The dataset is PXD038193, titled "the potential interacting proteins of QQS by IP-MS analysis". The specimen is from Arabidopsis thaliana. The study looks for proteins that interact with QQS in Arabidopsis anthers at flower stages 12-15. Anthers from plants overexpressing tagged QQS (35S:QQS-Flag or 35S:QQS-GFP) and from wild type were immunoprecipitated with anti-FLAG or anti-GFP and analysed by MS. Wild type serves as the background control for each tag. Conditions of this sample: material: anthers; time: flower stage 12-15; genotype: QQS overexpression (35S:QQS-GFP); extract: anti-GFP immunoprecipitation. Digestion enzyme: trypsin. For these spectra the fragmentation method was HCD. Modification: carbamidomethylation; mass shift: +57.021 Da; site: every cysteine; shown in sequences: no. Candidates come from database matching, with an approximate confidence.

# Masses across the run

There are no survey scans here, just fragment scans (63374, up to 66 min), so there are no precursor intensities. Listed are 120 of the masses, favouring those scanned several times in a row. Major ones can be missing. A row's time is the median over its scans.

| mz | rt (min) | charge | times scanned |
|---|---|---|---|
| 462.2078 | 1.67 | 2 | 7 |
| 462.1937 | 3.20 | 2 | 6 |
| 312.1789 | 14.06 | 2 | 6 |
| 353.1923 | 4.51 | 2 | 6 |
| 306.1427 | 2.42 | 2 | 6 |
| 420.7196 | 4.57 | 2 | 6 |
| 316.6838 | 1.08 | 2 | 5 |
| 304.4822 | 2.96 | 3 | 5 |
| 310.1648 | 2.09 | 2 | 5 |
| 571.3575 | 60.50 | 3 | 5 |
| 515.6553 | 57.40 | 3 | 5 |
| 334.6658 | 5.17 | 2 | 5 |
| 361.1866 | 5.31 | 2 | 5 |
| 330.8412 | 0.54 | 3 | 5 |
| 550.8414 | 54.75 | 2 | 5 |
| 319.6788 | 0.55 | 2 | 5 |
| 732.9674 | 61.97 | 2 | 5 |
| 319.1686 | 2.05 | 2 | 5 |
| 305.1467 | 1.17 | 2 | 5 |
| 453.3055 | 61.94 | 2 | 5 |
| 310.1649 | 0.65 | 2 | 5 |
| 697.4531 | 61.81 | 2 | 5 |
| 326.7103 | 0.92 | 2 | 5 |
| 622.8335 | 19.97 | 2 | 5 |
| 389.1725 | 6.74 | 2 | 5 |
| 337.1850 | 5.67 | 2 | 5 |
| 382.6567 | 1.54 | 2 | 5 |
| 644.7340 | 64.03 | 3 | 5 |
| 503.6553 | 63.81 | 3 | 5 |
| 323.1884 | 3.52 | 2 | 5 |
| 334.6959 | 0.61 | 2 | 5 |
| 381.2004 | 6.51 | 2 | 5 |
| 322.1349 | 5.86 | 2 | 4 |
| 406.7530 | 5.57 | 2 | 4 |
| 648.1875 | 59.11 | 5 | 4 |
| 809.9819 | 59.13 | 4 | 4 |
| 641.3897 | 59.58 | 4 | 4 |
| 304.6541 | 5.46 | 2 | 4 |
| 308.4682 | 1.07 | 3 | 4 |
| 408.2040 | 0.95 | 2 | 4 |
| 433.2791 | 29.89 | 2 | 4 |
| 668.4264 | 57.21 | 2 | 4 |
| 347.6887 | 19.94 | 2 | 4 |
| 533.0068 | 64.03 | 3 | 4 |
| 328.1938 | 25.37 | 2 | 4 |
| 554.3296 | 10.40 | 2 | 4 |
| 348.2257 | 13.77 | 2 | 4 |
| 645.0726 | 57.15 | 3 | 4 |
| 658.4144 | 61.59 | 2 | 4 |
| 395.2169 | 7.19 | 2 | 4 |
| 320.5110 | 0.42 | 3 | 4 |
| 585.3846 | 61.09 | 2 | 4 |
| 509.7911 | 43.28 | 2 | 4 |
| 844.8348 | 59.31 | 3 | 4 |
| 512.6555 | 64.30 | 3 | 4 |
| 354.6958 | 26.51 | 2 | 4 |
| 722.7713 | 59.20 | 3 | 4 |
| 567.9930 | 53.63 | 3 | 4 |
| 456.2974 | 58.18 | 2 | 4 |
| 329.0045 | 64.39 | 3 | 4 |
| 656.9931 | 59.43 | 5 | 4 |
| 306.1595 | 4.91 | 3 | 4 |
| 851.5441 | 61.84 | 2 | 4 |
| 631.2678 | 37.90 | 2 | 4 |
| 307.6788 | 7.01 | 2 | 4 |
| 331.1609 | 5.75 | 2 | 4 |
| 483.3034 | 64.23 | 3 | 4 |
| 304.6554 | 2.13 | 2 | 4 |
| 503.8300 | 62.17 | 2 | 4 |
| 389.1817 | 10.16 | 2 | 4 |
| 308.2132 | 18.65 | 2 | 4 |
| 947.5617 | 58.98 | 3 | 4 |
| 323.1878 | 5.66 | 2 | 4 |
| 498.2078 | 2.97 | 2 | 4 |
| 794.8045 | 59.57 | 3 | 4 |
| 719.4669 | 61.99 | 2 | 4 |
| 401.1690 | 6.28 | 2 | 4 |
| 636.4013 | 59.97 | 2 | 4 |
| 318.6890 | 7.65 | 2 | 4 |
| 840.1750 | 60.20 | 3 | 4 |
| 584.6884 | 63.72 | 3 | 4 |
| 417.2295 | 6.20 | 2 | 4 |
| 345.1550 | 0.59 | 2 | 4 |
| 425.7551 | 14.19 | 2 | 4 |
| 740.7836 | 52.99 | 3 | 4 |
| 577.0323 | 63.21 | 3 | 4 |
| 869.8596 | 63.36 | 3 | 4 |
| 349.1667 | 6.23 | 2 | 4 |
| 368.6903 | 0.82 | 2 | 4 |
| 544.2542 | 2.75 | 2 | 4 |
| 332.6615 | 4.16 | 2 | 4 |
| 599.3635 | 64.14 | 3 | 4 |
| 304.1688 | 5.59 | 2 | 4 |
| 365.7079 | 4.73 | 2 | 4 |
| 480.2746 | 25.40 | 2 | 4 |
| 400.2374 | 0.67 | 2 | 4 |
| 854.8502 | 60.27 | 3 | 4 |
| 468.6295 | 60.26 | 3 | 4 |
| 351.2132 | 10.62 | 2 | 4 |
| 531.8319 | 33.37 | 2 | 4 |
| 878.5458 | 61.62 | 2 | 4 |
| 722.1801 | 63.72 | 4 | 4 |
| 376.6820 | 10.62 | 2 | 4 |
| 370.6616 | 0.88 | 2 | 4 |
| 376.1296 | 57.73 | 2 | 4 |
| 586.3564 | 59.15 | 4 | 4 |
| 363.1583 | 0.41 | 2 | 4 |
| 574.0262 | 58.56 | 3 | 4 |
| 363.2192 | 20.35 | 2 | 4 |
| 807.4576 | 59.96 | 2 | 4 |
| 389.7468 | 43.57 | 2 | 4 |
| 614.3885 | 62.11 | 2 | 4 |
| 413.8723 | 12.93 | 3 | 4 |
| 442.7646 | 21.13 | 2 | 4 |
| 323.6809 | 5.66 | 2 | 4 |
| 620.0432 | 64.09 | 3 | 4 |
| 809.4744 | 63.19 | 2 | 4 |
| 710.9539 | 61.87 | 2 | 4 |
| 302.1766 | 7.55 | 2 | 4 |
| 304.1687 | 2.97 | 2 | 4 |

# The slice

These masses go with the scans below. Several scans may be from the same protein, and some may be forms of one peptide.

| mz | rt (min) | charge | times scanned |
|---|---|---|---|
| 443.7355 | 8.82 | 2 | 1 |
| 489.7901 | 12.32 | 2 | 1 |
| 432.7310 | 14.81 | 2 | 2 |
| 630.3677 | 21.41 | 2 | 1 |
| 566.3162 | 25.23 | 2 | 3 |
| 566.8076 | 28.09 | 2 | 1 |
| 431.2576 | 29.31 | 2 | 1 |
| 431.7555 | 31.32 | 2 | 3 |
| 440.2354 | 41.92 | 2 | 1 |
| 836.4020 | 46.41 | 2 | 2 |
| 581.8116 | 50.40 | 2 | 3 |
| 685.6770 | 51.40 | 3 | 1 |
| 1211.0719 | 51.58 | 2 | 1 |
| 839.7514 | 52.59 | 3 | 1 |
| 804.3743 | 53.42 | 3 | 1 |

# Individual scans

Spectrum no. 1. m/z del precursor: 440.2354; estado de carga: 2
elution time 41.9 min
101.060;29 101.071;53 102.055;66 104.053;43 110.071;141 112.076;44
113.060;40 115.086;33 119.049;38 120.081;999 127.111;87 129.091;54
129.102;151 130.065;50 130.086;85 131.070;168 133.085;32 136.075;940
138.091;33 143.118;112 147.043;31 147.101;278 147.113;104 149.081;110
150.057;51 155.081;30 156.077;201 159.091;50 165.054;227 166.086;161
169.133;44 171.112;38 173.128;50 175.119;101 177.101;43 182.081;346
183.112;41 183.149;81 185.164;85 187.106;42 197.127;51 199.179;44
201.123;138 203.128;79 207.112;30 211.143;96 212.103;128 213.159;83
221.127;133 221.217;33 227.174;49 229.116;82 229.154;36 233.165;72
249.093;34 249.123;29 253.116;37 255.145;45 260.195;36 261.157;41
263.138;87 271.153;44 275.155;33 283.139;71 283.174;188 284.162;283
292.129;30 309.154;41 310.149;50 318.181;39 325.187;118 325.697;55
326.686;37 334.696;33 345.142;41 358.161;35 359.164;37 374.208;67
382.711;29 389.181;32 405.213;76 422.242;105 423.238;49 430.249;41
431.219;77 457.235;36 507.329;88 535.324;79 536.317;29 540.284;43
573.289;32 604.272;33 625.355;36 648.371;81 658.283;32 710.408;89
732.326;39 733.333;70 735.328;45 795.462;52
Putative peptide: LPNPLYY
Estimated confidence: 60%
Runners-up: something else (prob. 40%)
Peak annotations:
ion	m/z
y1	182.08
y2	345.14
b2	211.14
b3	325.19
b4	422.24
b5	535.32
b4-NH3	405.21
a2	183.15
a5	507.33
internal-PNP	309.15
internal-PLY	374.21
immonium Y	136.08

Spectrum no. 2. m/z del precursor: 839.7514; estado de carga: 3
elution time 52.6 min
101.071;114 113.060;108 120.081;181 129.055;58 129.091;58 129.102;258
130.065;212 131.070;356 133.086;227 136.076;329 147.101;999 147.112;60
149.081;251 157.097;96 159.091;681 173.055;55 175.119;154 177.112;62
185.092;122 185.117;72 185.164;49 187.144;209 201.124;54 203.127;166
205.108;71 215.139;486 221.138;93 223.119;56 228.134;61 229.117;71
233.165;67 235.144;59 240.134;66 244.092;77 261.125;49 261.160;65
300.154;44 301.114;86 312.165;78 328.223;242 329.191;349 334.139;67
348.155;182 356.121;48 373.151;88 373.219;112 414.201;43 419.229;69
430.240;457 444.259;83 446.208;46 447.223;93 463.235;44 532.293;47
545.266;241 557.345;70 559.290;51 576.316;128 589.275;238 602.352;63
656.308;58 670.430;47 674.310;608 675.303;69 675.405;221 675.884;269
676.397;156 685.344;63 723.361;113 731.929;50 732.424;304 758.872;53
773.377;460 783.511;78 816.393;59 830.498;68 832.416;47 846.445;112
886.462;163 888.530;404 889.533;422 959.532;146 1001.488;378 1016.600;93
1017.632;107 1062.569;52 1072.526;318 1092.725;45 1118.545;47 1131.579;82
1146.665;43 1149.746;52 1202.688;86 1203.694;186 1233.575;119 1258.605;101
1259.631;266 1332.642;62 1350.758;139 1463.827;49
Putative peptide: KGYNIVGNIGDQWADLVEDTPGR
Estimated confidence: 99%
Peak annotations:
ion	m/z
y1	175.12
y3	329.19
y4	430.24
y5	545.27
y6	674.31
y7	773.38
y8	886.46
y9	1001.49
y10	1072.53
y11	1258.61
b5	576.32
b8	846.45
b9	959.53
b11	1131.58
b12	1259.63
b13++	723.36
b15++	816.39
y3-NH3	312.17
b5-NH3	559.29
internal-ADL	300.15
internal-GDQ	301.11
internal-WAD	373.15
internal-IGDQ	414.20
immonium Q	101.07
immonium Y	136.08
immonium W	159.09

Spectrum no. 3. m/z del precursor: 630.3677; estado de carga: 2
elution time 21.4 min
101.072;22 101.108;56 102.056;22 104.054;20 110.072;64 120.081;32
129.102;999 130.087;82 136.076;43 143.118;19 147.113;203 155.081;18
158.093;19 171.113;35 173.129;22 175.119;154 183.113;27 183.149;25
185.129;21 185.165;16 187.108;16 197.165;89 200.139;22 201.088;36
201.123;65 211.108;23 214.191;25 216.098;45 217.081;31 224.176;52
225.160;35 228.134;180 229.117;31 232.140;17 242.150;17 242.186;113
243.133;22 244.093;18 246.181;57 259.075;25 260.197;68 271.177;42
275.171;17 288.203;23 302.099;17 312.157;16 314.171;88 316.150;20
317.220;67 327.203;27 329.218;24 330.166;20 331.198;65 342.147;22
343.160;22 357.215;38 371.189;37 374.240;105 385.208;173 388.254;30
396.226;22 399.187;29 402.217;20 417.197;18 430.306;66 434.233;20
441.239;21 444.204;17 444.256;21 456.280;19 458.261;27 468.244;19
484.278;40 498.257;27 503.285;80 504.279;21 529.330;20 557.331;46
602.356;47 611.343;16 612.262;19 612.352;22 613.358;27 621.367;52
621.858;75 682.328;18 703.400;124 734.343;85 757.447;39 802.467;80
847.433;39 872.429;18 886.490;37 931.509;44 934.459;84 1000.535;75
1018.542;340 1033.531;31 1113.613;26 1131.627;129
Putative peptide: KLSEVTVENLK
Estimated confidence: 90%
Peak annotations:
ion	m/z
y1	147.11
y2	260.20
y3	374.24
y4	503.29
y5	602.36
y6	703.40
y7	802.47
y8	931.51
y9	1018.54
y10	1131.63
b2	242.19
b3	329.22
b4	458.26
b5	557.33
b7	757.45
b8	886.49
b9	1000.54
b10	1113.61
y1-H2O	129.10
y1-NH3	130.09
y3-NH3	357.22
b2-H2O	224.18
b2-NH3	225.16
b4-NH3	441.24
a1	101.11
a2	214.19
p-NH3++	621.86
internal-LSE-H2O	312.16
internal-SEV	316.15
internal-LSE	330.17
internal-VEN	343.16
internal-SEVT	417.20
immonium E	102.06

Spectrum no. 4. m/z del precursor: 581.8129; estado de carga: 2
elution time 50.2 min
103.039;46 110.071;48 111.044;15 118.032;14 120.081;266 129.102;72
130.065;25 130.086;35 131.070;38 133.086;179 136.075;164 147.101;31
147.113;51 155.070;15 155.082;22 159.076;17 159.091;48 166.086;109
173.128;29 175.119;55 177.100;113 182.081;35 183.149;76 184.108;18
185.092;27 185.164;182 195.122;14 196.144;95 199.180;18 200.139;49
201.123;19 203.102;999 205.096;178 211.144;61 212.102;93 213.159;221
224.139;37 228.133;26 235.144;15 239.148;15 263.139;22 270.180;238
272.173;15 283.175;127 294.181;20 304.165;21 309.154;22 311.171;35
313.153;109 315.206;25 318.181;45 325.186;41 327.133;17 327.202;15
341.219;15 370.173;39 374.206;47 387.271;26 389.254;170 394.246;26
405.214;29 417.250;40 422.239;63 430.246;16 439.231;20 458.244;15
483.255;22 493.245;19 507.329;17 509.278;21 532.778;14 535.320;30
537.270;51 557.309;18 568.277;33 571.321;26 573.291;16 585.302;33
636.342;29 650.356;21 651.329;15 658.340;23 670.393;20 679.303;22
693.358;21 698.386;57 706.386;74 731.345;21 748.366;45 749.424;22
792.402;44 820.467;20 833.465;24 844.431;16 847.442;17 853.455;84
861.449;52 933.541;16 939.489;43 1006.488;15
Putative peptide: LPNPLYYVPS
Estimated confidence: 99%
Peak annotations:
ion	m/z
y2	203.10
b2	211.14
b3	325.19
b4	422.24
b5	535.32
b6	698.39
b7	861.45
y2-H2O	185.09
b4-NH3	405.21
a2	183.15
a4	394.25
a5	507.33
a6	670.39
p-NH3++	573.29
internal-PNP	309.15
internal-PLY	374.21
internal-PLYY	537.27
internal-PNPLY	585.30
internal-PLYYV	636.34
internal-PNPLYY	748.37
immonium Y	136.08

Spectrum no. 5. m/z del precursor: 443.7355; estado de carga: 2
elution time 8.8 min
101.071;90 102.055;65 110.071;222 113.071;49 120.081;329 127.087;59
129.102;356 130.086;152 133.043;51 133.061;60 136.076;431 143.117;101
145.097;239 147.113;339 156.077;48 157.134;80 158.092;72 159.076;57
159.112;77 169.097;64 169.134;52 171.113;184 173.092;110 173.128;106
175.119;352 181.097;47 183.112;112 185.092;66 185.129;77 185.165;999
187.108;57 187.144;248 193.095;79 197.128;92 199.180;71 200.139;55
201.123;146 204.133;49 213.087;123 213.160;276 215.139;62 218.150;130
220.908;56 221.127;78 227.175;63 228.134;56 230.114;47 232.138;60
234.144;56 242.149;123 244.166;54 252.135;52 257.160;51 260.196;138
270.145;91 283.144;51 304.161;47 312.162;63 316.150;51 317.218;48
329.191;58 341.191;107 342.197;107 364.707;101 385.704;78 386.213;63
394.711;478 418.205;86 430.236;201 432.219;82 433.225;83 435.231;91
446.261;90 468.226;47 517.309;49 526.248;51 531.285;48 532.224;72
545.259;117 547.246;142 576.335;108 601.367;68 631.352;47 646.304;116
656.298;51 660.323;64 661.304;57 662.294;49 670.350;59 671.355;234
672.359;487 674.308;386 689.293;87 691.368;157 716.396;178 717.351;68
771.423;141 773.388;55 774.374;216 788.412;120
Relative to scan 2, the neutral mass is about 1630.78 Da lighter. Shared peaks include scan 2's y1, y3, y4, y5, y6 and y7.
Putative peptide: LVEDTPGR
Estimated confidence: 99%
Peak annotations:
ion	m/z
y1	175.12
y2	232.14
y3	329.19
y4	430.24
y5	545.26
y6	674.31
y7	773.39
b2	213.16
b3	342.20
y1-NH3	158.09
y3-NH3	312.16
y6-H2O	656.30
a2	185.17
immonium E	102.06

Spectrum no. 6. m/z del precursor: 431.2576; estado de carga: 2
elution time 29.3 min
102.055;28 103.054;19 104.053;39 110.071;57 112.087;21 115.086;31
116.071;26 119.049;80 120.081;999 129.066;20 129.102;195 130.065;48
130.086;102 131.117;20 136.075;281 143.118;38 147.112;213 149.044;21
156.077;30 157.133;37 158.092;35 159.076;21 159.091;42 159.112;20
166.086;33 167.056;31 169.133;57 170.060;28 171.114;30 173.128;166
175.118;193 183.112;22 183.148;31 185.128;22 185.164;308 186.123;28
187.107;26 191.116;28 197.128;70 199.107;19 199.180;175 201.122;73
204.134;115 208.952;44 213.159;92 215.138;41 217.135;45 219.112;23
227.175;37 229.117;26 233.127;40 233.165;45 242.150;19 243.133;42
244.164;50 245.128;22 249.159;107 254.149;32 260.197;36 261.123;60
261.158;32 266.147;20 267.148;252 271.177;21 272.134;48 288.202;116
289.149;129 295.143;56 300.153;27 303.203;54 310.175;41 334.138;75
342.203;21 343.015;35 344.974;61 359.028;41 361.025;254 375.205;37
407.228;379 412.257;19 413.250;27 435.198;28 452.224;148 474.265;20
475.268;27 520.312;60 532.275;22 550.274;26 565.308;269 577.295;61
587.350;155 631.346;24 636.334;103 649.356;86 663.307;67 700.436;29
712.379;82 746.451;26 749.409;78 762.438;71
Putative peptide: VIEM[Oxidation]LIK
Estimated confidence: 90%
Peak annotations:
ion	m/z
y1	147.11
y2	260.20
y4	520.31
y5	649.36
y6	762.44
b2	213.16
b3	342.20
y1-H2O	129.10
y1-NH3	130.09
y5-H2O	631.35
a2	185.16
immonium E	102.06
immonium M	104.05

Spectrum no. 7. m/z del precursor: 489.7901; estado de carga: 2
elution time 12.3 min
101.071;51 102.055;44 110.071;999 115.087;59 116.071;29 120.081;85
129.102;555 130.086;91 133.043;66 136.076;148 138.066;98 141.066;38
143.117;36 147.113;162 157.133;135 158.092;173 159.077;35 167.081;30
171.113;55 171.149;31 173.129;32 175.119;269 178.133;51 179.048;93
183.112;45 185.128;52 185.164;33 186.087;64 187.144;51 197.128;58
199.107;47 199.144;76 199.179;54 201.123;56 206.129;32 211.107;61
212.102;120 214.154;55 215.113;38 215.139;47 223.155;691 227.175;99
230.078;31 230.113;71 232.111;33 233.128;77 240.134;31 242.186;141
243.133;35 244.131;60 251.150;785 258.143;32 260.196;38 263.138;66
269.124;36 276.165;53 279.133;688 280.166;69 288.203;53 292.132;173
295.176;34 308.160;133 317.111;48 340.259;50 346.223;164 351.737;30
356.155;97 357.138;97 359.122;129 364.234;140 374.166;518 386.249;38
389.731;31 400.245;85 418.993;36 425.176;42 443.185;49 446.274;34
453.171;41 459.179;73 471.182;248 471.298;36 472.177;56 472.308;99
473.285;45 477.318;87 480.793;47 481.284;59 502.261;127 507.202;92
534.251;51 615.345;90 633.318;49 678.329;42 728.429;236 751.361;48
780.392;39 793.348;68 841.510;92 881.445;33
Putative peptide: HLILKPNGS
Estimated confidence: 99%
Peak annotations:
ion	m/z
y4	374.17
y5	502.26
y6	615.35
y7	728.43
y8	841.51
b2	251.15
b3	364.23
b4	477.32
b6++	351.74
y4-H2O	356.16
y4-NH3	357.14
b3-H2O	346.22
b7-NH3++	400.25
a2	223.16
internal-PNG	269.12
internal-LIL	340.26
immonium H	110.07

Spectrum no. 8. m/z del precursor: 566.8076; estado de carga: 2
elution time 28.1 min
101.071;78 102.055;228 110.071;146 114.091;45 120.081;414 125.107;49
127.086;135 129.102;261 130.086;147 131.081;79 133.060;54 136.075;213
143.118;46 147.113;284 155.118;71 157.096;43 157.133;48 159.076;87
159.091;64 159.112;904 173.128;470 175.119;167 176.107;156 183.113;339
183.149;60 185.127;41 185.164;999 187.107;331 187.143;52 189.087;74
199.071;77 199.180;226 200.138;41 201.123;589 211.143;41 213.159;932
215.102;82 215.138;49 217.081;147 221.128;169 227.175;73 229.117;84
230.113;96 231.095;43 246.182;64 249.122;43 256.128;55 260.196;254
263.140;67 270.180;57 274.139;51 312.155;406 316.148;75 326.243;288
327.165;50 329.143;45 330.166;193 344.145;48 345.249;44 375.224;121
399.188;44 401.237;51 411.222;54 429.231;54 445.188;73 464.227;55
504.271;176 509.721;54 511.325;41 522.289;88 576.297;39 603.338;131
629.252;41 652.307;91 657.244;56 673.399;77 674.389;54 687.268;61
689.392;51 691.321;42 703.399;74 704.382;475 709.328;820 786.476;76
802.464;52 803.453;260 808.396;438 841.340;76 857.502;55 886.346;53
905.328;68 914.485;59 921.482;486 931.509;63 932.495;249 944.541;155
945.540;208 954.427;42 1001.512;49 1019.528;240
Putative peptide: LSEVTVEN[Deamidated]LK
Estimated confidence: 99%
Peak annotations:
ion	m/z
y1	147.11
y2	260.20
y3	375.22
y4	504.27
y5	603.34
y6	704.38
y7	803.45
y8	932.50
y9	1019.53
b2	201.12
b3	330.17
b4	429.23
y1-H2O	129.10
y1-NH3	130.09
y8-H2O	914.49
y9-H2O	1001.51
b2-H2O	183.11
b3-H2O	312.16
b4-H2O	411.22
a2	173.13
a4	401.24
internal-SEV	316.15
internal-VEN[Deamidated]	344.15
immonium E	102.06

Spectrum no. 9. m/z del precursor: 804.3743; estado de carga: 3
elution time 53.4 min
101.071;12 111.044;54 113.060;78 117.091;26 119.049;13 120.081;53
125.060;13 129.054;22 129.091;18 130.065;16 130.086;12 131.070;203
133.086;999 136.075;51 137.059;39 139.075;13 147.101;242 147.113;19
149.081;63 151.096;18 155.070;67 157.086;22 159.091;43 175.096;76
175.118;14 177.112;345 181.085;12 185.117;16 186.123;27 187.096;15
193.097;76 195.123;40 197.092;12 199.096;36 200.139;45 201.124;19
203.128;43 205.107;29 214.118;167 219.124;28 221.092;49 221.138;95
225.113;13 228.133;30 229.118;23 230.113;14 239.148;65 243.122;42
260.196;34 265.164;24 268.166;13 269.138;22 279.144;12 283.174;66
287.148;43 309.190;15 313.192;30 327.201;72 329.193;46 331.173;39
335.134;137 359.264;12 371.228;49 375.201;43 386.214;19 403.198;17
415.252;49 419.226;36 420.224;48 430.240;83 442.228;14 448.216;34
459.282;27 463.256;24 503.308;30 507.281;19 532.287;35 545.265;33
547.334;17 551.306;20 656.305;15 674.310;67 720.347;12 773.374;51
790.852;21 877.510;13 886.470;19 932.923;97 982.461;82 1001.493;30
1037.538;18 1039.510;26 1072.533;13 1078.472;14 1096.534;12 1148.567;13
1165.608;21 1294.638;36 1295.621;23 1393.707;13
Against scan 2, this peptide measures about 106.13 Da lighter. Shared peaks include scan 2's y3, y4, y5, y6, y7, y8, y9 and y10.
Putative peptide: GYNIVGNIGDQWADLVEDTPGR and a sodium ion in place of a proton (+21.982 Da), position not fixed by the fragments
Estimated confidence: 90%
Peak annotations:
ion	m/z
y1	175.12
y3	329.19
y4	430.24
y5	545.27
y6	674.31
y7	773.37
y8	886.47
y9	1001.49
y10	1072.53
y14++	790.85
y17++	932.92
y18++	982.46
b2	221.09
b3	335.13
b4	448.22
y6-H2O	656.31
a2	193.10
a4	420.22
immonium Q	101.07
immonium Y	136.08
immonium W	159.09

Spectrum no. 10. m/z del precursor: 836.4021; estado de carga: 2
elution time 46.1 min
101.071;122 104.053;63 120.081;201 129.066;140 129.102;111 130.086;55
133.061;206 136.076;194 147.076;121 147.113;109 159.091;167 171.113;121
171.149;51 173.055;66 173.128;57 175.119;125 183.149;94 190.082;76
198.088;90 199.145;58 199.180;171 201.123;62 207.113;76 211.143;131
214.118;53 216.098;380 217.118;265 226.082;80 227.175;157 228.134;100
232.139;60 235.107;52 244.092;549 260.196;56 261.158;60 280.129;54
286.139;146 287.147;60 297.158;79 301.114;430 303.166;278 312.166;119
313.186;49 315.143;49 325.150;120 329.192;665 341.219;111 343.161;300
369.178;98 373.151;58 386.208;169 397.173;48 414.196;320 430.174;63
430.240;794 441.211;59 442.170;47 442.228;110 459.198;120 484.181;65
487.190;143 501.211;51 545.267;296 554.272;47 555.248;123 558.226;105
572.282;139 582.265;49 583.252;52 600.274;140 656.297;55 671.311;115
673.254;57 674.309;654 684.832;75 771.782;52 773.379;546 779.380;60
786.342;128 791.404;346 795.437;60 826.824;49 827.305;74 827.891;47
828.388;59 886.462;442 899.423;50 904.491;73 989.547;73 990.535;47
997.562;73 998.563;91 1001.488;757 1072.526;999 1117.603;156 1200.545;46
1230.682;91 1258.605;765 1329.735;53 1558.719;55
Compared with scan 5, this peptide measures about 785.33 Da heavier. Recurring here: that scan's y1, y2, y3, y4, y5, y6 and y7.
Putative peptide: IGDQWADLVEDTPGR
Estimated confidence: 99%
Peak annotations:
ion	m/z
y1	175.12
y2	232.14
y3	329.19
y4	430.24
y5	545.27
y6	674.31
y7	773.38
y8	886.46
y9	1001.49
y10	1072.53
y11	1258.61
y14	1558.72
b2	171.11
b3	286.14
b4	414.20
b5	600.27
b6	671.31
b7	786.34
b8	899.42
y3-NH3	312.17
y6-H2O	656.30
y12-H2O++	684.83
b4-NH3	397.17
b5-H2O	582.27
b5-NH3	583.25
a5	572.28
p-NH3++	827.89
internal-GD	173.06
internal-DQ-CO	216.10
internal-DQ	244.09
internal-GDQ	301.11
internal-QW	315.14
internal-WAD	373.15
internal-DQW	430.17
internal-GDQW	487.19
internal-DQWA	501.21
immonium Q	101.07
immonium W	159.09
p-NH3++ 13C	828.39

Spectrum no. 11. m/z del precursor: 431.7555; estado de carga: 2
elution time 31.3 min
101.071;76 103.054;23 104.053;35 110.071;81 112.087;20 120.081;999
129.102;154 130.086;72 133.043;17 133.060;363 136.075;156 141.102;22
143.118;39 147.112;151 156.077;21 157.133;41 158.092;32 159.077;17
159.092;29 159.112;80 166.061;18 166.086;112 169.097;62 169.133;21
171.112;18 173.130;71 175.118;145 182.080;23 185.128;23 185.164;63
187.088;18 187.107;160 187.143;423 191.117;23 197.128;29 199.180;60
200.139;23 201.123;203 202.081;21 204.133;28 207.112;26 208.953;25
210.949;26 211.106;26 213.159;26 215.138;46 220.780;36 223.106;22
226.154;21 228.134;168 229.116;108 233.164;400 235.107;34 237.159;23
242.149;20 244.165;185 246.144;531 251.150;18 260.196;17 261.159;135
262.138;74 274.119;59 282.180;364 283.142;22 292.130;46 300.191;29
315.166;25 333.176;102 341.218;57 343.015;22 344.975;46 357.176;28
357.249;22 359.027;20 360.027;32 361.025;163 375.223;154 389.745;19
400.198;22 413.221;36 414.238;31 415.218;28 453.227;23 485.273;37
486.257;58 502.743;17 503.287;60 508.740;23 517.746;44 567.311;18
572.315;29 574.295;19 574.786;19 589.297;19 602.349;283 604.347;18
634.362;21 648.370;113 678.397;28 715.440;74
Putative peptide: FLVQLDK
Estimated confidence: 65%
Runners-up: FLVQDIK (prob. 30%)
Another sequence also explains some of the peaks.
Peak annotations (first sequence):
ion	m/z
y1	147.11
y2	262.14
y3	375.22
y4	503.29
y5	602.35
y6	715.44
b2	261.16
y1-H2O	129.10
y1-NH3	130.09
y4-H2O	485.27
y4-NH3	486.26
a2	233.16
internal-LVQ	341.22
internal-QLD	357.18
immonium Q	101.07
immonium F	120.08

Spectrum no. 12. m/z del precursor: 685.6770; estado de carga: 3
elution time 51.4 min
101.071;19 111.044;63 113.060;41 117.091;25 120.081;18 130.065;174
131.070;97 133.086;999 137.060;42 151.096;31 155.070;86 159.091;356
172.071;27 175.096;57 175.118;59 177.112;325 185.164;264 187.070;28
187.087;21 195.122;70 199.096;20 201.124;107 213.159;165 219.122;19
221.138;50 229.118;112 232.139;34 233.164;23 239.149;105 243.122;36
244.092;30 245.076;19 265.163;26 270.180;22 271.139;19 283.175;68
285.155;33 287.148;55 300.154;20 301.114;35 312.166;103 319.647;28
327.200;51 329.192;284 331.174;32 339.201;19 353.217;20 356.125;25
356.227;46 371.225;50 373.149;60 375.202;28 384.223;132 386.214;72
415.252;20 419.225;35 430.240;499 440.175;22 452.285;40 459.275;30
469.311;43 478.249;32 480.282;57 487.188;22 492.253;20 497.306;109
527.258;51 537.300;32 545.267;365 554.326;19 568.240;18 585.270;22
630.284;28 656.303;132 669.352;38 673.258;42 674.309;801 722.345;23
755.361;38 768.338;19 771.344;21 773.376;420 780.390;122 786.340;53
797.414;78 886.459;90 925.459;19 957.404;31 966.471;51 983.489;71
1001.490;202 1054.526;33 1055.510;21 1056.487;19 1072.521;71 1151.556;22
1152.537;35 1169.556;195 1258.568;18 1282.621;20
Compared with scan 10, the neutral mass is about 383.22 Da heavier. The peaks in common include scan 10's y3, y4, y5, y6, y7, y8, y9 and y10. Shifted by that mass: that scan's b2 to 554.33 (b6 here), b3 to 669.35 (b7 here), b4 to 797.41 (b8 here), b5 to 983.49 (b9 here), b6 to 1054.53 (b10 here).
Putative peptide: IVGNIGDQWADLVEDTPGR
Estimated confidence: 99%
Peak annotations:
ion	m/z
y1	175.12
y2	232.14
y3	329.19
y4	430.24
y5	545.27
y6	674.31
y7	773.38
y8	886.46
y9	1001.49
y10	1072.52
b2	213.16
b3	270.18
b4	384.22
b5	497.31
b6	554.33
b7	669.35
b8	797.41
b9	983.49
b10	1054.53
b11	1169.56
y3-NH3	312.17
y5-H2O	527.26
y6-H2O	656.30
y7-H2O	755.36
y14-NH3++	771.34
b5-NH3	480.28
b6-NH3	537.30
b8-NH3	780.39
b9-NH3	966.47
b11-NH3	1152.54
a2	185.16
a4	356.23
a5	469.31
internal-GN	172.07
internal-AD	187.07
internal-DL-CO	201.12
internal-DL	229.12
internal-DQ	244.09
internal-ED	245.08
internal-VGN	271.14
internal-GNI	285.16
internal-ADL	300.15
internal-GDQ	301.11
internal-WAD	373.15
internal-GDQW	487.19
immonium Q	101.07
immonium W	159.09

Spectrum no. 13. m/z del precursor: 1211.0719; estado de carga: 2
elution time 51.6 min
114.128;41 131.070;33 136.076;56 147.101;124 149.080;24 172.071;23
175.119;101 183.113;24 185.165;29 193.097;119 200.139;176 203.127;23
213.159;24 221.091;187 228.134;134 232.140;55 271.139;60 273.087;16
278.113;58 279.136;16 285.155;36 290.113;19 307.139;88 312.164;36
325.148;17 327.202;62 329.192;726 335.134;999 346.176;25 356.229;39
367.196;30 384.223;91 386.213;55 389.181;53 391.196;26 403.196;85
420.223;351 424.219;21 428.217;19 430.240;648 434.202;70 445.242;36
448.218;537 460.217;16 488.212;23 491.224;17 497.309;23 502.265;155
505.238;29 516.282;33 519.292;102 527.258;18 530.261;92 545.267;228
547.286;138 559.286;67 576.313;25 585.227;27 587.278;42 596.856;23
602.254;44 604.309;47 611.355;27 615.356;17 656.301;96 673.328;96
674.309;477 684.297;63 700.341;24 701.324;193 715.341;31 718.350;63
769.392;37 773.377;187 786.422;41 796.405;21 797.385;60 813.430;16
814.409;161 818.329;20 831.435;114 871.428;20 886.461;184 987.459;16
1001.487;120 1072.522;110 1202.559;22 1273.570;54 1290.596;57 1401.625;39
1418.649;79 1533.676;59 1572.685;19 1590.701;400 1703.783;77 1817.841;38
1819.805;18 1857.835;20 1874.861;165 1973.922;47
Compared with scan 9, this peptide measures about 10.03 Da heavier. Recurring here: scan 9's y3, y4, y5, y6, y7, y8, y9 and y10. Moved by the same mass, divided by the ion's charge: that scan's y18++ to 987.46.
Putative peptide: GYNIVGNIGDQW[Dioxidation]ADLVEDTPGR
Estimated confidence: 90%
Peak annotations:
ion	m/z
y1	175.12
y2	232.14
y3	329.19
y4	430.24
y5	545.27
y6	674.31
y7	773.38
y8	886.46
y9	1001.49
y10	1072.52
y11	1290.60
y12	1418.65
y13	1533.68
y14	1590.70
y15	1703.78
y16	1817.84
y17	1874.86
y18	1973.92
y18++	987.46
b2	221.09
b3	335.13
b4	448.22
b5	547.29
b6	604.31
b7	718.35
b8	831.44
y3-NH3	312.16
y5-H2O	527.26
y6-H2O	656.30
y11-NH3	1273.57
y12-NH3	1401.63
y14-H2O	1572.69
y17-NH3	1857.84
b5-NH3	530.26
b6-NH3	587.28
b7-H2O	700.34
b7-NH3	701.32
b8-H2O	813.43
b8-NH3	814.41
b9-NH3	871.43
a2	193.10
a3	307.14
a4	420.22
a5	519.29
a6	576.31
p-NH3++	1202.56
internal-GN	172.07
internal-IV-CO	185.17
internal-NI-CO	200.14
internal-IV	213.16
internal-NI	228.13
internal-VGN	271.14
internal-YN	278.11
internal-GNI	285.16
internal-W[Dioxidation]A	290.11
internal-NIV	327.20
internal-NIVG	384.22
internal-YNI	391.20
immonium Y	136.08

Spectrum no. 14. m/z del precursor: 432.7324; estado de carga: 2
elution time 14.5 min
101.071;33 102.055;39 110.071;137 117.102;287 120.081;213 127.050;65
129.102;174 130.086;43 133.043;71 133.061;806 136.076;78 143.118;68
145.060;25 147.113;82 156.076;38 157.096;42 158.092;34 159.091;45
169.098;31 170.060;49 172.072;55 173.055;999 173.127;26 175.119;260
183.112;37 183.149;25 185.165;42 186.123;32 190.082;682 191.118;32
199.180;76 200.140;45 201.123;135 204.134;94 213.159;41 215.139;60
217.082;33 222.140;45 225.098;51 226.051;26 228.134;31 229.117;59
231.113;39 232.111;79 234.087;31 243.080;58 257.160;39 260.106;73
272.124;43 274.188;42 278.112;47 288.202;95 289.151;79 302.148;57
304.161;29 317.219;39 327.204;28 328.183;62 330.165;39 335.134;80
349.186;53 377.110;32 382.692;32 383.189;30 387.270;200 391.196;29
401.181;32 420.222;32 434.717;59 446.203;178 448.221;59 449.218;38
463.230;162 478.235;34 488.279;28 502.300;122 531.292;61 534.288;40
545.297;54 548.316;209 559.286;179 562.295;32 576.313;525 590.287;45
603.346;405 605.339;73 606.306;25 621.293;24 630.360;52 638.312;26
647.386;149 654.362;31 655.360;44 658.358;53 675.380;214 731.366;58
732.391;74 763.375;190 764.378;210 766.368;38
Putative peptide: KGYNIVGN
Estimated confidence: 99%
Peak annotations:
ion	m/z
y1	133.06
y2	190.08
y3	289.15
b2	186.12
b3	349.19
b4	463.23
b5	576.31
b6	675.38
y2-H2O	172.07
y2-NH3	173.06
y3-NH3	272.12
b2-NH3	169.10
b4-NH3	446.20
b5-NH3	559.29
b6-NH3	658.36
a5	548.32
a6	647.39
internal-VG-CO	129.10
internal-VG	157.10
internal-IV-CO	185.17
internal-NI-CO	200.14
internal-IV	213.16
internal-NI	228.13
internal-YN	278.11
internal-NIV	327.20
internal-GYN	335.13
internal-YNI	391.20
internal-GYNI	448.22
immonium Y	136.08

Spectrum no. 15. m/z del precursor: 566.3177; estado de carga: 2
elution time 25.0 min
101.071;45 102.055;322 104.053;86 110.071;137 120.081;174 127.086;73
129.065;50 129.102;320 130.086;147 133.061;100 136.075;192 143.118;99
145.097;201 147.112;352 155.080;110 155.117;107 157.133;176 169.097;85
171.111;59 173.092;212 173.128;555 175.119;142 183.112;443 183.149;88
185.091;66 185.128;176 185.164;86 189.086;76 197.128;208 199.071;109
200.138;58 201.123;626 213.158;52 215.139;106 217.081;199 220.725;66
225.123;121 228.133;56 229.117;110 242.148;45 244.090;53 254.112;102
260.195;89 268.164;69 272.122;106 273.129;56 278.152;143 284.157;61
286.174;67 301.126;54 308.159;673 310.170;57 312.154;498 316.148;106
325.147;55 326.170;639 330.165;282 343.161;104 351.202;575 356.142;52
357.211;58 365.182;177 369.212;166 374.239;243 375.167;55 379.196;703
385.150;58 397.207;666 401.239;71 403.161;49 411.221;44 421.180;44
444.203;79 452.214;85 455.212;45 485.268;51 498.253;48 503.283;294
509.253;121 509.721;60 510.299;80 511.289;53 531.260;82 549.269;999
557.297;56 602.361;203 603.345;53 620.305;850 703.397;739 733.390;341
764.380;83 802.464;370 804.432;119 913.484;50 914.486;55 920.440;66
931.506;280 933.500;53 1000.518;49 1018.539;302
Against scan 8, this peptide measures about 0.98 Da lighter. The peaks in common include that scan's b2, b3, y1 and y2. Shifted by that mass: that scan's y3 to 374.24, y4 to 503.28, y6 to 703.40, y7 to 802.46, y8 to 931.51.
Putative peptide: LSEVTVENLK
Estimated confidence: 99%
Peak annotations:
ion	m/z
y1	147.11
y2	260.20
y3	374.24
y4	503.28
y6	703.40
y7	802.46
y8	931.51
y9	1018.54
b2	201.12
b3	330.17
y1-H2O	129.10
y1-NH3	130.09
y3-NH3	357.21
y4-H2O	485.27
y8-NH3	914.49
b2-H2O	183.11
b3-H2O	312.15
b4-H2O	411.22
a2	173.13
internal-SEV	316.15
internal-VEN-H2O	325.15
internal-VEN	343.16
immonium E	102.06

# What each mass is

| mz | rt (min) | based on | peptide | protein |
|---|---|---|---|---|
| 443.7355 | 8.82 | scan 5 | LVEDTPGR | VSP1 (or a close relative) |
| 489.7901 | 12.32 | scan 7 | HLILKPNGS | VSP1 (or a close relative) |
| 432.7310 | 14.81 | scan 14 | KGYNIVGN | VSP1 (or a close relative) |
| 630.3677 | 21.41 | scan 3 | KLSEVTVENLK | VSP1 |
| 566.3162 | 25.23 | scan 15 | LSEVTVENLK | VSP1 |
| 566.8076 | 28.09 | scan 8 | LSEVTVEN[Deamidated]LK | VSP1 |
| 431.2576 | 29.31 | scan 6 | VIEM[Oxidation]LIK | VAC14 |
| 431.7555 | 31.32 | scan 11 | FLVQLDK (uncertain) | VAC14 (or a close relative), if the peptide is right |
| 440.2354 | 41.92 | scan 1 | LPNPLYY (uncertain) | VSP1 (or a close relative), if the peptide is right |
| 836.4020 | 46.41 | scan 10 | IGDQWADLVEDTPGR | VSP1 (or a close relative) |
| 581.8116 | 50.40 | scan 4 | LPNPLYYVPS | VSP1 (or a close relative) |
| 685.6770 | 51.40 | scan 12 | IVGNIGDQWADLVEDTPGR | VSP1 (or a close relative) |
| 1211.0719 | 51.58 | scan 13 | GYNIVGNIGDQW[Dioxidation]ADLVEDTPGR | VSP1 (or a close relative) |
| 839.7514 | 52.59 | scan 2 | KGYNIVGNIGDQWADLVEDTPGR | VSP1 (or a close relative) |
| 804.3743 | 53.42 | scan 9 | GYNIVGNIGDQWADLVEDTPGR with a sodium ion in place of a proton (+21.982 Da) (unlocalised) | VSP1 (or a close relative) |

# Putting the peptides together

- Scans 2, 3, 4, 5, 7, 8, 9, 10, 12, 13, 14 and 15: 10 peptides of Vegetative storage protein 1 (VSP1, O49195). These scans cover residues 190-200, 209-217, 235-257 and 261-270 of its 270 residues. 8 of the peptides could also come from a close relative. Scan 1 may belong here too.